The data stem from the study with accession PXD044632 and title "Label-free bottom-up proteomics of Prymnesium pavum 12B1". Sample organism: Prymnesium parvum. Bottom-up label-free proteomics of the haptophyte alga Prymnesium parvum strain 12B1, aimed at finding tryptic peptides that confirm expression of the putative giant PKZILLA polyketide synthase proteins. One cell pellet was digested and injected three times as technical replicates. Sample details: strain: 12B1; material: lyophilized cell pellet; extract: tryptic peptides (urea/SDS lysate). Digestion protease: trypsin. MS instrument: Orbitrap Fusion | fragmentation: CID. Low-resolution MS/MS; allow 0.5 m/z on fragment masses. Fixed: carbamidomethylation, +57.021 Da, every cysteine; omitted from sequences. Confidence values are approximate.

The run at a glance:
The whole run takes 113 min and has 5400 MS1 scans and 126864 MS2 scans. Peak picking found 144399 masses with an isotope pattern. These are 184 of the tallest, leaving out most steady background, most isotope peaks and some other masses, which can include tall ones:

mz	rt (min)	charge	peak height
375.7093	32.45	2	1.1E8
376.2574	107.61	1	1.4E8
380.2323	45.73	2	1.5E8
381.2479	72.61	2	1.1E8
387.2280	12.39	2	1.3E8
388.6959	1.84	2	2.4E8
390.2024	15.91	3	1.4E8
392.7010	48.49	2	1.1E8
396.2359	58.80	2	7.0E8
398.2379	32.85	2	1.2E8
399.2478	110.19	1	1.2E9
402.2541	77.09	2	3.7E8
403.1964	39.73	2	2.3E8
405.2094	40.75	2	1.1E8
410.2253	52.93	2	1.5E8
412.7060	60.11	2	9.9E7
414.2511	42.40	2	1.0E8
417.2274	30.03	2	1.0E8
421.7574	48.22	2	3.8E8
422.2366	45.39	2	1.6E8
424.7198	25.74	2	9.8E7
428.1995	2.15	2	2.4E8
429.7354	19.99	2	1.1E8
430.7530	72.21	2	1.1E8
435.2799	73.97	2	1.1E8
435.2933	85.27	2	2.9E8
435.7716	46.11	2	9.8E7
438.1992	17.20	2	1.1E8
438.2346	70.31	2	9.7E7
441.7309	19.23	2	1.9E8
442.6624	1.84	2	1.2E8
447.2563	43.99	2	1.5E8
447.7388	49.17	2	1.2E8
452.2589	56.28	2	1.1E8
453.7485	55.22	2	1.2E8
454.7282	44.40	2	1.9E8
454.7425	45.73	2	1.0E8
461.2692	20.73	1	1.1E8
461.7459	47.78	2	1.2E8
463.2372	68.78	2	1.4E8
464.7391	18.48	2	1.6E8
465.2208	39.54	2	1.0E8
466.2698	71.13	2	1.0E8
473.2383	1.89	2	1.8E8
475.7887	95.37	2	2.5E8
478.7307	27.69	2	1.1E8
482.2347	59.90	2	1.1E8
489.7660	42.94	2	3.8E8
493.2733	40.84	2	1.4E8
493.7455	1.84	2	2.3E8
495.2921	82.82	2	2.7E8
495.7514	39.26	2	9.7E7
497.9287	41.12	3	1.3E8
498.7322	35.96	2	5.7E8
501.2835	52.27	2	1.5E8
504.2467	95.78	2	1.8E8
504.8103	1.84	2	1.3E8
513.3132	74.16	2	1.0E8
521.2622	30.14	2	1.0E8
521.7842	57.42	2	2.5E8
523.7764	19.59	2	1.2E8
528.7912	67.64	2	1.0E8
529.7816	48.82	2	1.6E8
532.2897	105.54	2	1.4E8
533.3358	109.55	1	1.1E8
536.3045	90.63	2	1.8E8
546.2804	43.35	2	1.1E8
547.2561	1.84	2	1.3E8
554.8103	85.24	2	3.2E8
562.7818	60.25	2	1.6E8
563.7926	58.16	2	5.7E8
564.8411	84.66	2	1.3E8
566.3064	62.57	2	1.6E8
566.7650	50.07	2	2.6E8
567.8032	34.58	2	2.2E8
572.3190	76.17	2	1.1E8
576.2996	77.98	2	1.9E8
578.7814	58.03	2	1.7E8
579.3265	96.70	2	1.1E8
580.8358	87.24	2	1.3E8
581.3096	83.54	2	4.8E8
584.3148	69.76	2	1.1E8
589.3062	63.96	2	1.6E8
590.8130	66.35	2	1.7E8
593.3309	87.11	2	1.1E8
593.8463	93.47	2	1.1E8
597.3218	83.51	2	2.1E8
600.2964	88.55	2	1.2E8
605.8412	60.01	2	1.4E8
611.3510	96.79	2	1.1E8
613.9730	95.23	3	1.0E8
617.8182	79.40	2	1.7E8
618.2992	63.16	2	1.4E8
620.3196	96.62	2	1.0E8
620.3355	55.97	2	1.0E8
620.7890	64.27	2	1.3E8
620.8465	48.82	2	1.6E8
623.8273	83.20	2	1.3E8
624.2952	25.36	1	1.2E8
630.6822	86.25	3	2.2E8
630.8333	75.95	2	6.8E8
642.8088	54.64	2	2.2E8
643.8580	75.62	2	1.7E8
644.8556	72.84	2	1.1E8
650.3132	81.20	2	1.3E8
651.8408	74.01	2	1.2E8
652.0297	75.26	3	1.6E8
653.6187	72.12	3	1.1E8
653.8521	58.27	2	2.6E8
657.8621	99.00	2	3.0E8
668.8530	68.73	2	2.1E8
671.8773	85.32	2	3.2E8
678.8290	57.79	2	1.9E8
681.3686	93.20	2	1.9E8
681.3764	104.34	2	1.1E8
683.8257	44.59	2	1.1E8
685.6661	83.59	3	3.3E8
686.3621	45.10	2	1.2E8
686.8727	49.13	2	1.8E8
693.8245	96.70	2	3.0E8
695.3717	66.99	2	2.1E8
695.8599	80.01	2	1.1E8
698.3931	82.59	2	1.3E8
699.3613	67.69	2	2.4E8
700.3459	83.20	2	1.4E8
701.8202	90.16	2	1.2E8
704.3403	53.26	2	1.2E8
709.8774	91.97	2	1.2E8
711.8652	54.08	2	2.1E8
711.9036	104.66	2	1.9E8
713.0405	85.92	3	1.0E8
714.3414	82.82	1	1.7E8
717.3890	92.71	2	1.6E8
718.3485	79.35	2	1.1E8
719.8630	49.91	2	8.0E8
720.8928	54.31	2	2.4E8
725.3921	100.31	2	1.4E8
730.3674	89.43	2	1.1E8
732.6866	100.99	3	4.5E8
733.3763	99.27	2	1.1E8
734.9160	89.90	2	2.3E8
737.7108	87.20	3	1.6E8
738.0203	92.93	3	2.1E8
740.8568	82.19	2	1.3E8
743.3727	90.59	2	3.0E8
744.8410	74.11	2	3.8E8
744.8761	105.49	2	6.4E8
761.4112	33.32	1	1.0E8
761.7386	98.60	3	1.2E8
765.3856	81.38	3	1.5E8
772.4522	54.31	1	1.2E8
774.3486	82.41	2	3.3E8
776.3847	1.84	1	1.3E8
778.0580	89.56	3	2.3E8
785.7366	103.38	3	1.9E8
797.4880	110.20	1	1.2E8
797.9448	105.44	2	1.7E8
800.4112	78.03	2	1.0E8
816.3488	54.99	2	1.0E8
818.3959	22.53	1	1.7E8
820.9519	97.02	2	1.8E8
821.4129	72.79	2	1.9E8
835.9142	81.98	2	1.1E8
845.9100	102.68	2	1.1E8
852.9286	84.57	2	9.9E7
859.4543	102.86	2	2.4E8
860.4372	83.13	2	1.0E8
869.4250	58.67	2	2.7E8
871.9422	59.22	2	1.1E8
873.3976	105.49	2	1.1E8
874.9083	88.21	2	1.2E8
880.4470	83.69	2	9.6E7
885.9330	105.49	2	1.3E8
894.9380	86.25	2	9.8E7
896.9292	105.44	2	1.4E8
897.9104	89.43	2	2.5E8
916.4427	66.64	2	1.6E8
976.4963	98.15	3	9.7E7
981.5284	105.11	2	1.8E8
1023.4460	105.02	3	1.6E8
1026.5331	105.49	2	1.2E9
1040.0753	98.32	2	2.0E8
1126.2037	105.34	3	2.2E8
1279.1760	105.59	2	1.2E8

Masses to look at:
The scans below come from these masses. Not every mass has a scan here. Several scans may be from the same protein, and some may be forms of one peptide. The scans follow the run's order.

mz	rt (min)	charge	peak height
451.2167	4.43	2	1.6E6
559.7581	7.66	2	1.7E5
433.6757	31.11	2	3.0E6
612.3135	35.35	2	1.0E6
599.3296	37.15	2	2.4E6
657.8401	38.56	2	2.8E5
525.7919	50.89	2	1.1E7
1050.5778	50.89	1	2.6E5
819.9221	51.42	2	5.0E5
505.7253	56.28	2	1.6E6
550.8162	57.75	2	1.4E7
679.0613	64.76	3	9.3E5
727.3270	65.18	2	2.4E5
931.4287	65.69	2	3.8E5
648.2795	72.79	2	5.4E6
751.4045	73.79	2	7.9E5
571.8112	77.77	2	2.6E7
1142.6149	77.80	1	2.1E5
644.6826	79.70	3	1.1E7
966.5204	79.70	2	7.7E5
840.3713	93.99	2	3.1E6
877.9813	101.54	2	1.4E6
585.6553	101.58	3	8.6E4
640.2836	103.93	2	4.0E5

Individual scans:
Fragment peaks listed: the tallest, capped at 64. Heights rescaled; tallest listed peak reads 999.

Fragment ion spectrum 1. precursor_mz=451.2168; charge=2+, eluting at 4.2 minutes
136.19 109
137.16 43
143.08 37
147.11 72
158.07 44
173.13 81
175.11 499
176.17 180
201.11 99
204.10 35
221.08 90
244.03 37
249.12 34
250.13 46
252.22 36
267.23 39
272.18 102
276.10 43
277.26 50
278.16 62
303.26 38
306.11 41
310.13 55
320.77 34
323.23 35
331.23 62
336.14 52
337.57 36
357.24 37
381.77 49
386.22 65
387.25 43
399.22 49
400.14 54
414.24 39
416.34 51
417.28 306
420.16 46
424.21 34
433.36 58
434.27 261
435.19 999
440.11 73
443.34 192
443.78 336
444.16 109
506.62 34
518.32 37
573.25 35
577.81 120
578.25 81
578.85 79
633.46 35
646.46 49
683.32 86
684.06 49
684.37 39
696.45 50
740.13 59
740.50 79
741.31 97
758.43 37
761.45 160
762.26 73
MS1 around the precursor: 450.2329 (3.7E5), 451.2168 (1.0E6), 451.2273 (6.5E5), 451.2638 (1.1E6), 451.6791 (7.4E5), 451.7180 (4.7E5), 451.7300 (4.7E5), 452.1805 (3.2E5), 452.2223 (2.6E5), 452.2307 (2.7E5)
Fragment assignments: none made
Best candidate: none found

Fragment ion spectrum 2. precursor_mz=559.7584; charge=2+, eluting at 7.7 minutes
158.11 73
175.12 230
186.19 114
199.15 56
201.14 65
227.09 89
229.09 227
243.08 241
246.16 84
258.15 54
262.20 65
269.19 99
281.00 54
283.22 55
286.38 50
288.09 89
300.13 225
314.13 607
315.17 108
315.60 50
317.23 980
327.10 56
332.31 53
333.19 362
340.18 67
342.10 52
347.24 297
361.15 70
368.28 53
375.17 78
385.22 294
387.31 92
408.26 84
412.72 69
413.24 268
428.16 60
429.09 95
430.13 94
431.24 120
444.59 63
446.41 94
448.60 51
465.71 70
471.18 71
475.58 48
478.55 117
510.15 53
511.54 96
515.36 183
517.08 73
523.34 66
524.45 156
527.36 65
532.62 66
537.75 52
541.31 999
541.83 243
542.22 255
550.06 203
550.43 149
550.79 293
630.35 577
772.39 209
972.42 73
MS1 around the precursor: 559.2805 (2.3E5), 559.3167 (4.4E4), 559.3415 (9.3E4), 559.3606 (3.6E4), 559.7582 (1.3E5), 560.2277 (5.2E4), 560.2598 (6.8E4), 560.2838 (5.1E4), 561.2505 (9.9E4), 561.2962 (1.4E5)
Fragment assignments: 630.35 [y(6)], 333.19 [a(4)], 347.24 [y(3)], 550.79 [p-H2O 2+], 772.39 [b(8)], 515.36 [y(5)-H2O], 408.26 [y(8) 2+], 972.42 [b(10)], 471.18 [b(5)-H2O], 361.15 [b(4)]
Best candidate: GMDGKPADAEK
Confidence in the match: 0.99

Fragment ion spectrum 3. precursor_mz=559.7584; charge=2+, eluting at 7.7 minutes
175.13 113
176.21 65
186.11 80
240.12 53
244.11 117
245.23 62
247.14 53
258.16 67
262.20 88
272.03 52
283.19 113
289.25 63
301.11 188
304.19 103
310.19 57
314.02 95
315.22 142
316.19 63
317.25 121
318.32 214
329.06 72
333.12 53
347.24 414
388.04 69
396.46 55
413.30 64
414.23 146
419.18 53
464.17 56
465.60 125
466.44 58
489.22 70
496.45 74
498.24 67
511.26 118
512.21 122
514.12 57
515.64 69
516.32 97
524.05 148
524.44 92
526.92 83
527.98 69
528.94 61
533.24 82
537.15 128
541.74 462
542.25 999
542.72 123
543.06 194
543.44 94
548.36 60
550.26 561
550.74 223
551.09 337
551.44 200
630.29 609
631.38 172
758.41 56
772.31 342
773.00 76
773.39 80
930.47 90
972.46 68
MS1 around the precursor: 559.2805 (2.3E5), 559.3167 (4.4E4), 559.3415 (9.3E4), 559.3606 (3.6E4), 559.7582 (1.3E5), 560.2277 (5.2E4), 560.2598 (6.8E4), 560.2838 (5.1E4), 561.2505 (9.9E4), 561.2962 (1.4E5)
The same precursor as scan 2 and at about the same time. Shared peaks include scan 2's b(8), b(10), y(3) and y(6).
Fragment assignments: 630.29 [y(6)], 550.26 [p-H2O 2+], 347.24 [y(3)], 772.31 [b(8)], 631.38 [y(6) iso1], 304.19 [b(3)], 930.47 [y(9)], 533.24 [y(5)], 489.22 [b(5)], 972.46 [b(10)], 758.41 [y(7)], 333.12 [a(4)]
Best candidate: GMDGKPADAEK
Confidence in the match: 0.99

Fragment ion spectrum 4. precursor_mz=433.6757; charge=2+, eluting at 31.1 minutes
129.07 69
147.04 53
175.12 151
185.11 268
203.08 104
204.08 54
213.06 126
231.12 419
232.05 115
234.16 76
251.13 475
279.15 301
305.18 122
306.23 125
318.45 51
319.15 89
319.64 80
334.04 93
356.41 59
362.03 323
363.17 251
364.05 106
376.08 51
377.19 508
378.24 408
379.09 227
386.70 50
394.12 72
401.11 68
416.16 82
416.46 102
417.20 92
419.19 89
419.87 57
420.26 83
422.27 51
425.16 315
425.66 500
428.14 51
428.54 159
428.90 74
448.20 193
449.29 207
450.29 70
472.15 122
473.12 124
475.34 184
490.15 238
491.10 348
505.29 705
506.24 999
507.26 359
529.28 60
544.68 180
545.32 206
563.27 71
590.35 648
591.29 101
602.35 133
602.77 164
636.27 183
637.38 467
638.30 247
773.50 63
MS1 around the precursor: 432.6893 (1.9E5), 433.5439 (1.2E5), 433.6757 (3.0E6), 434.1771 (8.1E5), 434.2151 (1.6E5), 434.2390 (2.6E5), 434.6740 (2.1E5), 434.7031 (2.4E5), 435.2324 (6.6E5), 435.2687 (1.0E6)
Fragment assignments: 505.29 [y(5)], 377.19 [y(3)], 425.66 [p-NH3 2+], 231.12 [b(2)], 362.03 [b(3)], 490.15 [b(5)], 448.20 [y(4)], 636.27 [y(6)], 175.12 [y(1)], 213.06 [b(2)-H2O], 306.23 [y(2)], 472.15 [b(5)-H2O], 203.08 [a(2)], 334.04 [a(3)], 419.19 [b(4)], 401.11 [b(4)-H2O], 376.08 [y(7) 2+]
Best candidate: DDMGAAMR
Confidence in the match: 0.99

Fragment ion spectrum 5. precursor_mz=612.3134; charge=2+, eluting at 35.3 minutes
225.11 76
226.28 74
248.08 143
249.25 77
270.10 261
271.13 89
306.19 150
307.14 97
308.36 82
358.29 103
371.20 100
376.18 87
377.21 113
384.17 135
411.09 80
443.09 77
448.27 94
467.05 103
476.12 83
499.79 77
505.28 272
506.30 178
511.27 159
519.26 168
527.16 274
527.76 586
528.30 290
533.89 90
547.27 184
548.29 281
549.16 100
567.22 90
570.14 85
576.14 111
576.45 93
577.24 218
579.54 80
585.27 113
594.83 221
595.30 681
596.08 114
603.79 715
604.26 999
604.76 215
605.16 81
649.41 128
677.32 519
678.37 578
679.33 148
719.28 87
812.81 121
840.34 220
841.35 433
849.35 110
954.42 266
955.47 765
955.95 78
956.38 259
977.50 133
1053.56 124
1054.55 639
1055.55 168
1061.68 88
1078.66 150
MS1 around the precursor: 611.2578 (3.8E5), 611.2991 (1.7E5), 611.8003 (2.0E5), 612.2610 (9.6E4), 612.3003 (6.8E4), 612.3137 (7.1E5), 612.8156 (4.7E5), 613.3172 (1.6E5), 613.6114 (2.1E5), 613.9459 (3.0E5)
Fragment assignments: 604.26 [p-NH3 2+], 527.76 [y(9) 2+], 677.32 [y(6)], 505.28 [y(4)], 954.42 [y(8)], 270.10 [b(3)], 840.34 [y(7)], 547.27 [b(5)], 248.08 [y(2)], 384.17 [b(4)], 1053.56 [y(9)], 576.14 [y(5)], 719.28 [b(7)], 376.18 [y(3)]
Best candidate: AVVNYTAEQTK
Confidence in the match: 0.99

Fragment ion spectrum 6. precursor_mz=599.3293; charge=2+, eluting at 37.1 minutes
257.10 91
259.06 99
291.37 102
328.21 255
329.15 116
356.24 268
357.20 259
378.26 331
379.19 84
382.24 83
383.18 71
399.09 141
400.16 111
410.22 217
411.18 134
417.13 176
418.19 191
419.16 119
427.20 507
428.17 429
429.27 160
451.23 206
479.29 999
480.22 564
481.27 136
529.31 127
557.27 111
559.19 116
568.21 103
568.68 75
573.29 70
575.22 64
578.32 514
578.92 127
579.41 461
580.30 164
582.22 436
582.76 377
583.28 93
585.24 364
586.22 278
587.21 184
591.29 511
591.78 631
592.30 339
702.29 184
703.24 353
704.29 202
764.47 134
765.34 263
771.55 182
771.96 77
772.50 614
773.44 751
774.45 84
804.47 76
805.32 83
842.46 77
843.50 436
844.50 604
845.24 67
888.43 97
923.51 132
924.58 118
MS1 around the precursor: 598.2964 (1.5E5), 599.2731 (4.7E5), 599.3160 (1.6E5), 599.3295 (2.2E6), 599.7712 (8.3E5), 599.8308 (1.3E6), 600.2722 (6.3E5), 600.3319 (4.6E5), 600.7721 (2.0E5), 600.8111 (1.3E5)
Fragment assignments: none made
Best candidate: unassigned

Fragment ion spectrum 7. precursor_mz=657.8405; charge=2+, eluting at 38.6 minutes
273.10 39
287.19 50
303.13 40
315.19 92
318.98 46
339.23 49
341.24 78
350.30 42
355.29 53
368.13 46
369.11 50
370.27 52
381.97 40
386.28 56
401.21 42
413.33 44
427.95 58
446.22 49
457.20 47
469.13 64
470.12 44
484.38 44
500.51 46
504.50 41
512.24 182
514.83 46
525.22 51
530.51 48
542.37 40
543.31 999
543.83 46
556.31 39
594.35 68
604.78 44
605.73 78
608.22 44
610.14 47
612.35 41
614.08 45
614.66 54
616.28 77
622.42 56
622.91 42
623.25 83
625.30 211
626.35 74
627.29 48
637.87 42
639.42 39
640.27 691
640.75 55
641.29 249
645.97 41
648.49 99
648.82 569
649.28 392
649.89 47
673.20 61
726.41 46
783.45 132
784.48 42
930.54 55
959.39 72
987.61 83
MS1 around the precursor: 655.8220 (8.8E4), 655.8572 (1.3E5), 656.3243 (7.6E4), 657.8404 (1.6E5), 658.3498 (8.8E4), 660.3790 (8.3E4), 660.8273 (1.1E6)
Fragment assignments: 648.82 [p-H2O 2+], 625.30 [y(7)], 783.45 [y(9)], 315.19 [y(3)], 987.61 [y(11)], 626.35 [y(7) iso1], 386.28 [y(4)], 930.54 [y(10)], 457.20 [y(5)], 368.13 [b(4)-NH3], 726.41 [y(8)], 784.48 [y(9) iso1]
Best candidate: QAQGFGTPAAAPAK
Confidence in the match: 0.99

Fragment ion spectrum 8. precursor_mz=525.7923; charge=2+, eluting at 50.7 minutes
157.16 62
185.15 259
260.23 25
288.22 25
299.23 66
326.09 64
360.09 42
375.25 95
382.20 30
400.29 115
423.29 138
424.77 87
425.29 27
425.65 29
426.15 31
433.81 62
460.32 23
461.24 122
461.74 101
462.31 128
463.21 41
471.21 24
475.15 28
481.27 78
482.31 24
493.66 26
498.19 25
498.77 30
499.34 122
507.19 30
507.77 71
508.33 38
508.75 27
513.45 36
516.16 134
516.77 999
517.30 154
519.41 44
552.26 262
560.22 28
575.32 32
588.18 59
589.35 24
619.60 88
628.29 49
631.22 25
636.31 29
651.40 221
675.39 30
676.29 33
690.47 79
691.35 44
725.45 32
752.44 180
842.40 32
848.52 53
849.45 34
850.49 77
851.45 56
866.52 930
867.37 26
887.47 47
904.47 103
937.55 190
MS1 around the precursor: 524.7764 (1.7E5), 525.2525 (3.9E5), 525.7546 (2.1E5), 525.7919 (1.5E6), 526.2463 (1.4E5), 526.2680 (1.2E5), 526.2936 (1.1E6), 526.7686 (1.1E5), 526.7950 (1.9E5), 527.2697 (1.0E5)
Fragment assignments: 516.77 [p-H2O 2+], 866.52 [y(7)], 552.26 [y(4)], 185.15 [b(2)], 651.40 [y(5)], 937.55 [y(8)], 752.44 [y(6)], 423.29 [y(3)], 499.34 [b(5)], 400.29 [b(4)], 904.47 [b(8)], 424.77 [y(7)-H2O 2+], 481.27 [b(5)-H2O], 299.23 [b(3)], 157.16 [a(2)], 848.52 [y(7)-H2O], 628.29 [b(6)], 887.47 [b(8)-NH3], 382.20 [b(4)-H2O], 867.37 [y(7) iso1], 260.23 [y(2)]
Best candidate: IANTVEYIK
Confidence in the match: 0.99

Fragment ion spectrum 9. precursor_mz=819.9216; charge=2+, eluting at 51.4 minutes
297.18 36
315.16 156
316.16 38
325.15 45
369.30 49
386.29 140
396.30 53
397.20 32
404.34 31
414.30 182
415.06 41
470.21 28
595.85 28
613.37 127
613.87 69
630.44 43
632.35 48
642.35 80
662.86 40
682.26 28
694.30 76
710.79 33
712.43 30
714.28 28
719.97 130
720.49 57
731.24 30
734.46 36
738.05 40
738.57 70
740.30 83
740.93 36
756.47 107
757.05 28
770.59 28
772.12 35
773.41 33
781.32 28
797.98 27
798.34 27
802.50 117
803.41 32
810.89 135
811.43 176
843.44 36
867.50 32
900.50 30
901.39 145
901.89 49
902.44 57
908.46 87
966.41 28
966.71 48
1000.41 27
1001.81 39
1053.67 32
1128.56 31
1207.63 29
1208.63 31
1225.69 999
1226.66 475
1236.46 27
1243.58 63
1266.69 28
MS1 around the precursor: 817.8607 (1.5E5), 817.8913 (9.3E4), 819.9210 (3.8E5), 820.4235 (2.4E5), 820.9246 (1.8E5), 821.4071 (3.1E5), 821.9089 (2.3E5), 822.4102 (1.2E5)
Fragment assignments: 1225.69 [y(12)], 1226.66 [y(12) iso1], 414.30 [b(4)], 315.16 [b(3)], 901.39 [y(9)], 386.29 [a(4) or y(4)-H2O], 810.89 [p-H2O 2+], 719.97 [y(14) 2+], 613.37 [y(12) 2+], 740.30 [y(7)-NH3], 642.35 [y(6)], 738.57 [b(7)], 720.49 [b(7)-H2O], 396.30 [b(4)-H2O], 297.18 [b(3)-H2O], 1208.63 [y(12)-NH3], 1128.56 [y(11)], 404.34 [y(4)]
Best candidate: TVNVPQVGSDHTGLSK
Confidence in the match: 0.99

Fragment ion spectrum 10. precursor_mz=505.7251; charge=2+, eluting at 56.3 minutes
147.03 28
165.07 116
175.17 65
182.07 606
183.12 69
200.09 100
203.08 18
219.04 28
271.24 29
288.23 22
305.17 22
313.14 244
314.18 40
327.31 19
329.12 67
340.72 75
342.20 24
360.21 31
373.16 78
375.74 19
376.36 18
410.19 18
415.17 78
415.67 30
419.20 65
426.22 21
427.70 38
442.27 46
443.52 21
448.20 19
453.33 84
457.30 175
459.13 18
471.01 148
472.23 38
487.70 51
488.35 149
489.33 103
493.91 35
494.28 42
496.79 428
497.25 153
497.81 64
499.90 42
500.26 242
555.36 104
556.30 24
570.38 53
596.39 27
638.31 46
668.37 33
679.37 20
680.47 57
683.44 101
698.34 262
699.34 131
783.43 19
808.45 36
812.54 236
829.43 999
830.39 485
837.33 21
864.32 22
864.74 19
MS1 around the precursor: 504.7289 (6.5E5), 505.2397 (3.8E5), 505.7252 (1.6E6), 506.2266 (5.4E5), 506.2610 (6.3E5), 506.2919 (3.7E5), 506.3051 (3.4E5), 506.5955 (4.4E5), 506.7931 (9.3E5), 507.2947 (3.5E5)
Fragment assignments: 829.43 [b(7)], 182.07 [y(1)], 830.39 [b(7) iso1], 496.79 [p-H2O 2+], 698.34 [b(6)], 313.14 [y(2)], 699.34 [b(6) iso1], 165.07 [y(1)-NH3], 373.16 [b(3)], 638.31 [y(5)], 442.27 [a(4)], 864.32 [y(7)-H2O], 426.22 [y(3)]
Best candidate: KEDPDLMY
Confidence in the match: 0.95

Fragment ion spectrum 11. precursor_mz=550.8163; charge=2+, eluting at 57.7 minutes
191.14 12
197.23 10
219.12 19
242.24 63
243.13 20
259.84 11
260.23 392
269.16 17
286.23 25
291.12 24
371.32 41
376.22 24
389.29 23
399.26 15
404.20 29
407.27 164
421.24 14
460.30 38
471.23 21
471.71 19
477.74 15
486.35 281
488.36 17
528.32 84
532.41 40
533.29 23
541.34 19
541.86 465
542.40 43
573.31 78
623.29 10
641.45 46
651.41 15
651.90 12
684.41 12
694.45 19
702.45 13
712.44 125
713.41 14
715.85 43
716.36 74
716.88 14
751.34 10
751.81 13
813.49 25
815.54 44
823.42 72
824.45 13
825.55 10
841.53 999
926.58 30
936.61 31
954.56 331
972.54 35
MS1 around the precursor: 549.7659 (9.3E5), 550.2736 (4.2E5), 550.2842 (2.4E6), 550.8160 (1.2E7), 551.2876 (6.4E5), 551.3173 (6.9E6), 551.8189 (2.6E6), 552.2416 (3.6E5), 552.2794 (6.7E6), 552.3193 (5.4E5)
Fragment assignments: 841.53 [b(7)], 541.86 [p-H2O 2+], 260.23 [y(2)], 954.56 [b(8)], 486.35 [y(8) 2+], 712.44 [b(6)], 528.32 [b(4)], 573.31 [y(5)], 823.42 [b(7)-H2O], 242.24 [y(2)-H2O], 641.45 [b(5)], 815.54 [y(7)], 460.30 [y(4)], 936.61 [b(8)-H2O], 926.58 [a(8)], 286.23 [b(2)], 813.49 [a(7)], 389.29 [y(3)], 713.41 [b(6) iso1]
Best candidate: ERLELAELK
Confidence in the match: 0.99

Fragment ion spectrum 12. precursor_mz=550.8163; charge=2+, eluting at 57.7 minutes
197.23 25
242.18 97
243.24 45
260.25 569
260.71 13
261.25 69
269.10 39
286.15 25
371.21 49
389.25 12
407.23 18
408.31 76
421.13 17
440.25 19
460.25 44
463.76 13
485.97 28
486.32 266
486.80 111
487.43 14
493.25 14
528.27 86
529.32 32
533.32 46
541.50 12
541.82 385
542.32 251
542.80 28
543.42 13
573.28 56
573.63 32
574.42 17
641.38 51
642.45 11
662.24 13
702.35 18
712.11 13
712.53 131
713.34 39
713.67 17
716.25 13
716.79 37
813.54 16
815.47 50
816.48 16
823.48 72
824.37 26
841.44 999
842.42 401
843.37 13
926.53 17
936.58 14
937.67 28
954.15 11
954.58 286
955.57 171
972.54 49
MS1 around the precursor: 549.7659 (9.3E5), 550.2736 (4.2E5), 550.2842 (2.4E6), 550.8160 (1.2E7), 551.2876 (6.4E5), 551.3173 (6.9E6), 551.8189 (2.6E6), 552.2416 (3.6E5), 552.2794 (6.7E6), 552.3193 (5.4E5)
Same precursor as scan 11 and at about the same time. The peaks in common include scan 11's b(6), b(7), y(2), y(3), y(4), y(5), y(7) and y(8) 2+.
Fragment assignments: 841.44 [b(7)], 260.25 [y(2)], 842.42 [b(7) iso1], 541.82 [p-H2O 2+], 954.58 [b(8) or y(8)-NH3], 486.32 [y(8) 2+], 712.53 [b(6)], 242.18 [y(2)-H2O], 528.27 [b(4)], 408.31 [y(7) 2+], 823.48 [b(7)-H2O], 573.28 [y(5)], 641.38 [b(5)], 815.47 [y(7)], 460.25 [y(4)], 269.10 [b(2)-NH3], 713.34 [b(6) iso1], 529.32 [b(4) iso1], 286.15 [b(2)], 816.48 [y(7) iso1], 389.25 [y(3)], 642.45 [b(5) iso1]
Best candidate: ERLELAELK
Confidence in the match: 0.99

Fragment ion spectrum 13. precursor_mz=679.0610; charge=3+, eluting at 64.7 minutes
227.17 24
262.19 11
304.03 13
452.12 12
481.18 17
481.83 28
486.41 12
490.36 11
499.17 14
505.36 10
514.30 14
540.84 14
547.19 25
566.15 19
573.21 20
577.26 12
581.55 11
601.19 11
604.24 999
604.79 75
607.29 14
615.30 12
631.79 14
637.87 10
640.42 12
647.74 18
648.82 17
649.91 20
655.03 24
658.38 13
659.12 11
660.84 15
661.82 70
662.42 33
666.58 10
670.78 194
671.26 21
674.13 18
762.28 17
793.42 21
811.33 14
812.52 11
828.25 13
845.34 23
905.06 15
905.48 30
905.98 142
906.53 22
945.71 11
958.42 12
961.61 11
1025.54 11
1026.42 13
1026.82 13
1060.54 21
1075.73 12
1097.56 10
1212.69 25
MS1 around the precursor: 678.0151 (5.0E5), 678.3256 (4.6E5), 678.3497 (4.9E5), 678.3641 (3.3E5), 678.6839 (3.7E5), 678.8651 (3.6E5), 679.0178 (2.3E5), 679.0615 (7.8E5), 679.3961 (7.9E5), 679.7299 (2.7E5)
Fragment assignments: 905.48 [y(21) 2+], 227.17 [b(2)]
Best candidate: LLPGAGGPVLAKPPPAGGAAPAR
Confidence in the match: 0.65

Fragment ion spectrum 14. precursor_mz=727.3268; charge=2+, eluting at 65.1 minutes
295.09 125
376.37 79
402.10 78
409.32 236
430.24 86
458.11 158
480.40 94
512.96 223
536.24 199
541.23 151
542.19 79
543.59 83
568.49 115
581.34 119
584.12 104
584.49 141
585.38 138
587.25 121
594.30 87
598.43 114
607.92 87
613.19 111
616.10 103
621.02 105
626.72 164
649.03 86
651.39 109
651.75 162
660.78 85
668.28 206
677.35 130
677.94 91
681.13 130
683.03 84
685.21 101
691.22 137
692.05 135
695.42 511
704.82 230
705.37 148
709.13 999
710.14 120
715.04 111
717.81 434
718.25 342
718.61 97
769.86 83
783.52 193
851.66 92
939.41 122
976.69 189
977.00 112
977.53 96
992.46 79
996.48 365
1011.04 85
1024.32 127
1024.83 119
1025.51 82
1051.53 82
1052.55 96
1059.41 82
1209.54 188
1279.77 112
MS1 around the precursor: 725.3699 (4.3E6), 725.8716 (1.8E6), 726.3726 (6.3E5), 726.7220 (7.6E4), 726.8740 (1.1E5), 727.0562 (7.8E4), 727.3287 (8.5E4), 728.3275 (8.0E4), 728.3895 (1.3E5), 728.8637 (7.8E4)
Fragment assignments: none made
Best candidate: unknown

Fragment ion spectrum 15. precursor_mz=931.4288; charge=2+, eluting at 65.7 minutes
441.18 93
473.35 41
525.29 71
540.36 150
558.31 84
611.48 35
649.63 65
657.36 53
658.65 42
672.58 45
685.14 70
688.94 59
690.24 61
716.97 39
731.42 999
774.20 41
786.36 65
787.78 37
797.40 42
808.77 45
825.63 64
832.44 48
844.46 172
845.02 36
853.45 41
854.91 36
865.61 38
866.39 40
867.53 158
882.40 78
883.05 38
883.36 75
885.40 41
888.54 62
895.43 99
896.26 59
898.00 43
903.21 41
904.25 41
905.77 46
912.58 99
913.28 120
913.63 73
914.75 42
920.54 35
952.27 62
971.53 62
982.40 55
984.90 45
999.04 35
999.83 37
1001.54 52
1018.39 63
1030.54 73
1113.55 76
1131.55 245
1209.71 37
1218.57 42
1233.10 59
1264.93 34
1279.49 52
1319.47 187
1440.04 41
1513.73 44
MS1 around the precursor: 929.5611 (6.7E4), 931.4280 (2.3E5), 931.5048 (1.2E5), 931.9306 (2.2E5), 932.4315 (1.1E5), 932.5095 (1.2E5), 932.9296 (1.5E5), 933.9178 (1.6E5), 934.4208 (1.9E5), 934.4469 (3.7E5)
Fragment assignments: 731.42 [y(7)], 1131.55 [b(11)], 1319.47 [y(12)], 844.46 [y(8)], 913.28 [b(9)-H2O], 1113.55 [b(11)-H2O], 1030.54 [y(10)], 525.29 [b(6)-H2O], 1018.39 [b(10)], 832.44 [b(8)]
Best candidate: EAEGGVCEVSLPAGETTR
Confidence in the match: 0.60

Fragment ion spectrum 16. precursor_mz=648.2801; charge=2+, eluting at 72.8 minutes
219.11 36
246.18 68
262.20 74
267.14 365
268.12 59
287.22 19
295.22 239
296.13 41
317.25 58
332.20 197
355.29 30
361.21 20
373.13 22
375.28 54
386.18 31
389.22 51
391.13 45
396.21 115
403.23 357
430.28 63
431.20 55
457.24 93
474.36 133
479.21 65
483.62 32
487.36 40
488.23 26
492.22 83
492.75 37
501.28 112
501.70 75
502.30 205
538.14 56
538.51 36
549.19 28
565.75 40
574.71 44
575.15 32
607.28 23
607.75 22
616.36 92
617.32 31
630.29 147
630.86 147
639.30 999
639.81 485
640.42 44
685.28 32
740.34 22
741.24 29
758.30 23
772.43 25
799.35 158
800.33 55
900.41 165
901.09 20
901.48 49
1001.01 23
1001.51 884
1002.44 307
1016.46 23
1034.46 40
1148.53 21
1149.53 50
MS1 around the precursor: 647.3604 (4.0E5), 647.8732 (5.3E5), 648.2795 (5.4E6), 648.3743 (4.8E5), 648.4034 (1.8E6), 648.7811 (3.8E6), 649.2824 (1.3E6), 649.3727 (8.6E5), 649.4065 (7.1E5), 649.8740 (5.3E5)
Fragment assignments: 639.30 [p-H2O 2+], 1001.51 [y(8)], 267.14 [a(2)], 1002.44 [y(8) iso1], 295.22 [b(2)], 900.41 [y(7)], 799.35 [y(6)], 396.21 [b(3)], 501.28 [y(8) 2+], 492.22 [y(8)-H2O 2+], 262.20 [y(2)], 479.21 [b(4)-H2O], 800.33 [y(6) iso1], 1149.53 [b(9)], 391.13 [y(3)], 1034.46 [b(8)], 685.28 [y(5)], 741.24 [b(6)-NH3], 758.30 [b(6)], 1016.46 [b(8)-H2O], 740.34 [b(6)-H2O], 373.13 [y(3)-H2O], 1148.53 [y(9)]
Best candidate: FFTTNM[+15.9949]FEDK
Confidence in the match: 0.99

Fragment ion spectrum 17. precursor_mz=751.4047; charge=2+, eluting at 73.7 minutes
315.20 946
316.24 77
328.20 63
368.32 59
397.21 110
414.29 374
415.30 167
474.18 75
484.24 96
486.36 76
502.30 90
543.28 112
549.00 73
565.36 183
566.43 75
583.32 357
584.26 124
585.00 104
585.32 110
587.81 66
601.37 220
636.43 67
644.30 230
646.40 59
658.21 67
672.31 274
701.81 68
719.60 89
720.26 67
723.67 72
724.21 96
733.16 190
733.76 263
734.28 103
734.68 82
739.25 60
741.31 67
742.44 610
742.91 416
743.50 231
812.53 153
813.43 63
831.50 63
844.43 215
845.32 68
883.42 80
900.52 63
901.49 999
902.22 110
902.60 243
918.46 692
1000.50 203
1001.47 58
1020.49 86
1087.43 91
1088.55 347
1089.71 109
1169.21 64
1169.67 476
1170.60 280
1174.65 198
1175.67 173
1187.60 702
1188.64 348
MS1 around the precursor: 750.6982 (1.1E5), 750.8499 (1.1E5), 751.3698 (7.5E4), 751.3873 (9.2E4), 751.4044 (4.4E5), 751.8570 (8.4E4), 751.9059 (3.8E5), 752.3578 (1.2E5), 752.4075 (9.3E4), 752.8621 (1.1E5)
Fragment assignments: 901.49 [y(9)], 315.20 [y(3)], 1187.60 [b(12)], 742.44 [p-H2O 2+], 1169.67 [b(12)-H2O], 414.29 [y(4)], 583.32 [b(6)-H2O], 1188.64 [b(12) iso1], 1088.55 [b(11)], 1170.60 [b(12)-H2O iso1], 672.31 [y(6)], 644.30 [y(13) 2+], 601.37 [b(6)], 844.43 [y(8)], 1000.50 [y(10)], 1174.65 [y(12)], 1175.67 [y(12) iso1], 415.30 [b(4)], 812.53 [b(9)-H2O], 584.26 [b(6)-H2O iso1], 543.28 [y(5)], 397.21 [b(4)-H2O or y(4)-NH3], 1089.71 [b(11) iso1], 484.24 [b(5)-H2O], 1087.43 [y(11)], 502.30 [b(5)], 883.42 [y(9)-H2O], 845.32 [y(8) iso1], 741.31 [b(8)-H2O], 587.81 [y(12) 2+], 813.43 [b(9)-H2O iso1], 328.20 [b(3)], 1001.47 [y(10) iso1]
Best candidate: TLLSSVGTAEEVPAK
Confidence in the match: 0.99

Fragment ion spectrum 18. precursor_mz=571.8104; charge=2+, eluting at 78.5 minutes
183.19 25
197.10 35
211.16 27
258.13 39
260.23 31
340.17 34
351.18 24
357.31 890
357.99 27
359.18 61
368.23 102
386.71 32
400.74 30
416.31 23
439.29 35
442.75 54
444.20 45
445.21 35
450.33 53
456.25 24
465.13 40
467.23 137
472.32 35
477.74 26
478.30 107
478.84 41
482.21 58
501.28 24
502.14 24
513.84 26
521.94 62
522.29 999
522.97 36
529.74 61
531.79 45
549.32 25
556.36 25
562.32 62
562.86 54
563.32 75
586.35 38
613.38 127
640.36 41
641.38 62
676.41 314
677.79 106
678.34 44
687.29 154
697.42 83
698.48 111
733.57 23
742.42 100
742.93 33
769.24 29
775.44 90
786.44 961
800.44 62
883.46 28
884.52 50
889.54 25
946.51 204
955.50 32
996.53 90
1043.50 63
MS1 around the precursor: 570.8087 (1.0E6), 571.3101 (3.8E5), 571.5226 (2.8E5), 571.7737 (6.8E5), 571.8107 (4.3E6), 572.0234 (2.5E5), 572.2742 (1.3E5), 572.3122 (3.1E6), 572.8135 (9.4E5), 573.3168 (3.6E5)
Fragment assignments: 522.29 [y(10) 2+], 786.44 [b(8)], 357.31 [y(3)], 676.41 [y(6)], 946.51 [y(9)], 467.23 [b(5)], 368.23 [b(4)], 775.44 [y(7)], 996.53 [b(10)], 1043.50 [y(10)], 562.86 [p-H2O 2+], 450.33 [b(5)-NH3], 197.10 [b(2)], 439.29 [a(5)], 472.32 [y(4)], 260.23 [y(2)], 883.46 [b(9)], 889.54 [y(8)], 351.18 [b(4)-NH3]
Best candidate: VPGNVGFDPLK
Confidence in the match: 0.99

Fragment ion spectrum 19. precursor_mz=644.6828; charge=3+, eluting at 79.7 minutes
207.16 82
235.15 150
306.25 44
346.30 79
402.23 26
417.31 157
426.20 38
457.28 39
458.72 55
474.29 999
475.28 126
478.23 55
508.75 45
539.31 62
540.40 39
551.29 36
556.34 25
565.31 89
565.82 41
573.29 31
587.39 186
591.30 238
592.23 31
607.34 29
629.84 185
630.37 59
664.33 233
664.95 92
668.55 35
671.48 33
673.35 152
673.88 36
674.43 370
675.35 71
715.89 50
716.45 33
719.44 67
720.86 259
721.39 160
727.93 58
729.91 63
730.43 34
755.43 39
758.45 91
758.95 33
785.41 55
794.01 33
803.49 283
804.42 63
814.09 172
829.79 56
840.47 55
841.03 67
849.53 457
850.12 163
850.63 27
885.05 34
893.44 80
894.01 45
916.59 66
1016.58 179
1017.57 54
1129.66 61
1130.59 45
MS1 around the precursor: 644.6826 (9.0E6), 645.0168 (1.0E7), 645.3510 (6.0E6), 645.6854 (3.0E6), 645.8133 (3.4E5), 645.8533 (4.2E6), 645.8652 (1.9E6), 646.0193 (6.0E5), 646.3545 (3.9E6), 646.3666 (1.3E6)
Fragment assignments: 474.29 [y(5)], 849.53 [y(17) 2+], 674.43 [y(7)], 803.49 [y(8)], 720.86 [b(14)-H2O 2+], 591.30 [b(6)], 664.33 [b(13)-H2O 2+], 587.39 [y(6)], 629.84 [b(12) 2+], 1016.58 [b(10)], 814.09 [y(16) 2+], 417.31 [y(4)], 673.35 [b(13) 2+], 235.15 [b(2)], 475.28 [y(5) iso1], 758.45 [b(15) 2+], 565.31 [b(11) 2+], 207.16 [a(2)], 893.44 [b(18) 2+], 346.30 [y(3)], 675.35 [y(7) iso1], 719.44 [b(7)], 916.59 [y(9)], 729.91 [b(14) 2+], 804.42 [y(8) iso1], 1129.66 [b(11)], 727.93 [y(14) 2+], 478.23 [b(5)], 1017.57 [b(10) iso1], 1130.59 [b(11) iso1], 306.25 [b(3)], 457.28 [y(5)-NH3], 794.01 [b(16) 2+], 671.48 [y(13) 2+], 592.23 [b(6) iso1], 573.29 [b(6)-H2O], 607.34 [y(12) 2+], 402.23 [y(8) 2+]
Best candidate: YAAGDIKPTVIESIGAAQK
Confidence in the match: 0.99

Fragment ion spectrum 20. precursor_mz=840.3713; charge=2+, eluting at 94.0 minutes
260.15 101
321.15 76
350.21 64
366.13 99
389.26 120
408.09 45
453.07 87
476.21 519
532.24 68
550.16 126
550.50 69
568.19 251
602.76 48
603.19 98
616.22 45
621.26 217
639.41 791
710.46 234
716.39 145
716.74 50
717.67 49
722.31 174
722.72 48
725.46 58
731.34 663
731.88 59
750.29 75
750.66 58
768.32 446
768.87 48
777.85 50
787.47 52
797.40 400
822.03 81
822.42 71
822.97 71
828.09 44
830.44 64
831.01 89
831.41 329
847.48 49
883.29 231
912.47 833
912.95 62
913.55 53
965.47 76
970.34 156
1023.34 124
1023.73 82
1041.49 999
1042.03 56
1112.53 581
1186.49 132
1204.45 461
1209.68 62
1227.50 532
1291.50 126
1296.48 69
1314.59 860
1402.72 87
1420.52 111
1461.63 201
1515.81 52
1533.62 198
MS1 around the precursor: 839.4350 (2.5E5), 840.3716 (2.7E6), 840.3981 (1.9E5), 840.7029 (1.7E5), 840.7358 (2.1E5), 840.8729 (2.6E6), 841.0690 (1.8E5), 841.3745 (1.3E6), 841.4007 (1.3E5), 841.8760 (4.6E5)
Fragment assignments: 1041.49 [y(9)], 1314.59 [y(12)], 912.47 [y(8)], 639.41 [y(5)], 731.34 [y(13) 2+], 1112.53 [y(10)], 1227.50 [y(11)], 476.21 [y(4)], 1204.45 [b(11)], 768.32 [b(7)], 797.40 [y(7)], 831.41 [p-H2O 2+], 568.19 [b(5)], 710.46 [y(6)], 883.29 [b(8)], 621.26 [b(6)-H2O], 1461.63 [y(13)], 1533.62 [b(14)], 722.31 [y(13)-H2O 2+], 970.34 [b(9)], 1186.49 [b(11)-H2O], 1291.50 [b(12)], 550.16 [b(5)-H2O], 1023.34 [b(10)-H2O], 389.26 [y(3)], 1420.52 [b(13)], 260.15 [y(2)], 366.13 [b(3)], 453.07 [b(4)], 750.29 [b(7)-H2O], 1296.48 [y(12)-H2O]
Best candidate: AFFSDAEDSAYSELK
Confidence in the match: 0.99

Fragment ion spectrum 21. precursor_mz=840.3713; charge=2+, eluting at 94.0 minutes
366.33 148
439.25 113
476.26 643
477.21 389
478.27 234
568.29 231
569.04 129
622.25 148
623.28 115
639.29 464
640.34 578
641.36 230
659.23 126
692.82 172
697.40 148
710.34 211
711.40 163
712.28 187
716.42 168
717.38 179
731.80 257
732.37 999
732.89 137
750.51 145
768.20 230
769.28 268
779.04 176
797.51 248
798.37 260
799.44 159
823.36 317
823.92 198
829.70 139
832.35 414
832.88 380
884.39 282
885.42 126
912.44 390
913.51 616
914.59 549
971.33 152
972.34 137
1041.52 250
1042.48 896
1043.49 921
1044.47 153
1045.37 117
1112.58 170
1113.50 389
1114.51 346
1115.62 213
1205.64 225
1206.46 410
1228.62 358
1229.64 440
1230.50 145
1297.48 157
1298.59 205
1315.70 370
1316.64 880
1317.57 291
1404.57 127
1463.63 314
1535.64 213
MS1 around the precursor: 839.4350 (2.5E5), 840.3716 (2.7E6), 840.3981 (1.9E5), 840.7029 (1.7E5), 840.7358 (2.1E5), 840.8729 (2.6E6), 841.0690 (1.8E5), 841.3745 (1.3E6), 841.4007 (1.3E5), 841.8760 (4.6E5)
The same precursor as scan 20 and at about the same time. Recurring here: that scan's b(3), b(5), b(7), y(4), y(6), y(7), y(8) and y(10).
Fragment assignments: 476.26 [y(4)], 639.29 [y(5) or b(6)], 832.35 [p-NH3 2+], 912.44 [y(8)], 1041.52 [y(9) or b(10)], 797.51 [y(7)], 568.29 [b(5)], 768.20 [b(7)], 710.34 [y(6)], 1112.58 [y(10)], 1297.48 [y(12)-NH3], 366.33 [b(3)], 622.25 [y(5)-NH3 or b(6)-NH3]
Best candidate: AFFSDAEDSAYSELK
Confidence in the match: 0.99

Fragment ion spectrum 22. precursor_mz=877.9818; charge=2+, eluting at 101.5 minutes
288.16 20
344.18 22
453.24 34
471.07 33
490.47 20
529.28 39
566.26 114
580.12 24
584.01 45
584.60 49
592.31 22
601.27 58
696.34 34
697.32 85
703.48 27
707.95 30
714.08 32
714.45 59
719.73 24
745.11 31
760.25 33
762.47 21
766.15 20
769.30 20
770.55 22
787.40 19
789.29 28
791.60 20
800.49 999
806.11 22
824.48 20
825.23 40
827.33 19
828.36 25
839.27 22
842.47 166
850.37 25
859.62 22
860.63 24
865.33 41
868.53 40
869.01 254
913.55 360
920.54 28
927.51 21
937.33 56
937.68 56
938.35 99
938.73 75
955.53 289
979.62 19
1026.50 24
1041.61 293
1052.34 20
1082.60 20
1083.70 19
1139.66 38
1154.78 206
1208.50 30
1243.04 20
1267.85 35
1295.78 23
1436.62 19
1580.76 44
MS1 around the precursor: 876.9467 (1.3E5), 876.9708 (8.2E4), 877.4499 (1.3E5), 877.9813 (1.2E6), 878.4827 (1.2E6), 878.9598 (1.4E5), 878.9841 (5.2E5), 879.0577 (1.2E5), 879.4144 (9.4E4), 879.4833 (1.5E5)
Fragment assignments: 800.49 [y(7)], 913.55 [y(8)], 1041.61 [y(9)], 955.53 [b(8)], 869.01 [p-H2O 2+], 1154.78 [y(10)], 842.47 [b(7)], 938.35 [b(8)-NH3], 697.32 [b(6)-NH3], 714.45 [b(6)], 601.27 [b(5)], 1580.76 [b(14)], 529.28 [y(4)], 1139.66 [b(10)], 1267.85 [y(11)], 696.34 [b(6)-H2O], 471.07 [b(4)-NH3], 703.48 [y(6)], 927.51 [a(8)], 824.48 [b(7)-H2O], 288.16 [y(2)]
Best candidate: QEETLLQLPSSQLIR
Confidence in the match: 0.99

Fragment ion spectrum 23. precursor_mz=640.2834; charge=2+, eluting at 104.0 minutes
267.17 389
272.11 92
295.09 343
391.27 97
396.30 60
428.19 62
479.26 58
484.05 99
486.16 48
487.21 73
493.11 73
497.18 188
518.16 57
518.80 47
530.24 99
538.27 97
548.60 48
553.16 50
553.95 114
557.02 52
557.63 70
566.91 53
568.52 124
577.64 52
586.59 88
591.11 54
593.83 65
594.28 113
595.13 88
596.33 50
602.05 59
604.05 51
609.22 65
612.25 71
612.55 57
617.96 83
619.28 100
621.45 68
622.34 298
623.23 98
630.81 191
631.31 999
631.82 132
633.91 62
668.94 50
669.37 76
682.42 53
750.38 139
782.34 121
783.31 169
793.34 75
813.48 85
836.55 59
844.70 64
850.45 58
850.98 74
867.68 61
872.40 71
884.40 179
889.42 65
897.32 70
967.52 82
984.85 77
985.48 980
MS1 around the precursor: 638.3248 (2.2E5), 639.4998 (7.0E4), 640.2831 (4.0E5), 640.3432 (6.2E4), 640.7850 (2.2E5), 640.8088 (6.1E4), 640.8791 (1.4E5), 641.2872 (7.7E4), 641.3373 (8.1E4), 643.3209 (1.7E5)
Against scan 16, this peptide measures about 15.99 Da lighter. Recurring here: that scan's b(2), b(3) and y(3). Moved by the same mass: that scan's y(5) to 669.37, y(6) to 783.31, y(7) to 884.40, y(8) to 985.48.
Fragment assignments: 631.31 [p-H2O 2+], 985.48 [y(8)], 267.17 [a(2)], 295.09 [b(2)], 497.18 [b(4)], 884.40 [y(7)], 783.31 [y(6)], 594.28 [b(5)-NH3], 538.27 [y(4)], 391.27 [y(3)], 967.52 [y(8)-H2O], 669.37 [y(5)], 872.40 [b(7)-NH3], 889.42 [b(7)], 396.30 [b(3)], 479.26 [b(4)-H2O], 566.91 [y(9) 2+]
Best candidate: FFTTNMFEDK
Confidence in the match: 0.99

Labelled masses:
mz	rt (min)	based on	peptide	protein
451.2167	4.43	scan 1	unlabelled	-
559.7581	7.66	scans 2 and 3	GMDGKPADAEK	Uncharacterized protein (A0AB34IGY9)
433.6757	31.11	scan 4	DDMGAAMR	V-type proton ATPase subunit D (A0AB34IR72)
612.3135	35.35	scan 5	AVVNYTAEQTK	PUA domain-containing protein (A0AB34IYQ2)
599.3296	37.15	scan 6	unlabelled	-
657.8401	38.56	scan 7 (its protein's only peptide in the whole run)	QAQGFGTPAAAPAK	Prolyl 3,4-dihydroxylase TPA1/OFD1 N-terminal domain-containing protein (A0AB34KBG1) (rests on one peptide)
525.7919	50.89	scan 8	IANTVEYIK	V-type proton ATPase subunit D (A0AB34IR72)
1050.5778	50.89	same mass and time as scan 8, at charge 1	IANTVEYIK	V-type proton ATPase subunit D (A0AB34IR72)
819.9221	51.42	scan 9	TVNVPQVGSDHTGLSK	V-type proton ATPase subunit D (A0AB34IR72)
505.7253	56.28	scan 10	KEDPDLMY	V-type proton ATPase subunit D (A0AB34IR72)
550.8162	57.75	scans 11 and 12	ERLELAELK	Light-harvesting complex protein (A0AB34K6U6)
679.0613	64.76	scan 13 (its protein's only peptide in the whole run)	LLPGAGGPVLAKPPPAGGAAPAR (uncertain)	Citrate transporter-like domain-containing protein (A0AB34J8G9), if the peptide is right (rests on one peptide)
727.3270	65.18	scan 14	unlabelled	-
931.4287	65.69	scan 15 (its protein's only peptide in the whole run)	EAEGGVCEVSLPAGETTR (uncertain)	Fe2OG dioxygenase domain-containing protein (A0AB34IQG1), if the peptide is right (rests on one peptide)
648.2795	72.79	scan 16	FFTTNM[+15.9949]FEDK	Light-harvesting complex protein (A0AB34K6U6)
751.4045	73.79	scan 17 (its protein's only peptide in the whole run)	TLLSSVGTAEEVPAK	Pyrroline-5-carboxylate reductase (A0AB34IV80) (rests on one peptide)
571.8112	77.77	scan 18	VPGNVGFDPLK	Light-harvesting complex protein (A0AB34K6U6)
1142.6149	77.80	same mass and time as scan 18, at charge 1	VPGNVGFDPLK	Light-harvesting complex protein (A0AB34K6U6)
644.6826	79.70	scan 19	YAAGDIKPTVIESIGAAQK	V-type proton ATPase subunit D (A0AB34IR72)
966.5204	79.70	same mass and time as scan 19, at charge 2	YAAGDIKPTVIESIGAAQK	V-type proton ATPase subunit D (A0AB34IR72)
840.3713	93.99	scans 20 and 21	AFFSDAEDSAYSELK	Uncharacterized protein (A0AB34IGY9)
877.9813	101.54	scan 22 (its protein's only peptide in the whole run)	QEETLLQLPSSQLIR	PCI domain-containing protein (A0AB34JLI8) (rests on one peptide)
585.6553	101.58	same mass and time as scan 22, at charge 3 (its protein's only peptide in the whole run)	QEETLLQLPSSQLIR	PCI domain-containing protein (A0AB34JLI8) (rests on one peptide)
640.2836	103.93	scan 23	FFTTNMFEDK	Light-harvesting complex protein (A0AB34K6U6)

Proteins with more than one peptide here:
- Scans 2, 3, 20 and 21: 2 peptides of Uncharacterized protein (AB1Y20_013851, A0AB34IGY9). These scans cover residues 111-125 and 165-175 of its 204 residues.
- Scans 4, 8, 9, 10 and 19: 5 peptides of V-type proton ATPase subunit D (AB1Y20_008742, A0AB34IR72). These scans cover residues 57-64, 75-93, 112-127, 181-189 and 244-251 of its 251 residues.
- Scans 11, 12, 16, 18 and 23: 3 peptides of Light-harvesting complex protein (AB1Y20_000956, A0AB34K6U6). These scans cover residues 141-150, 153-163 and 172-180 of its 214 residues.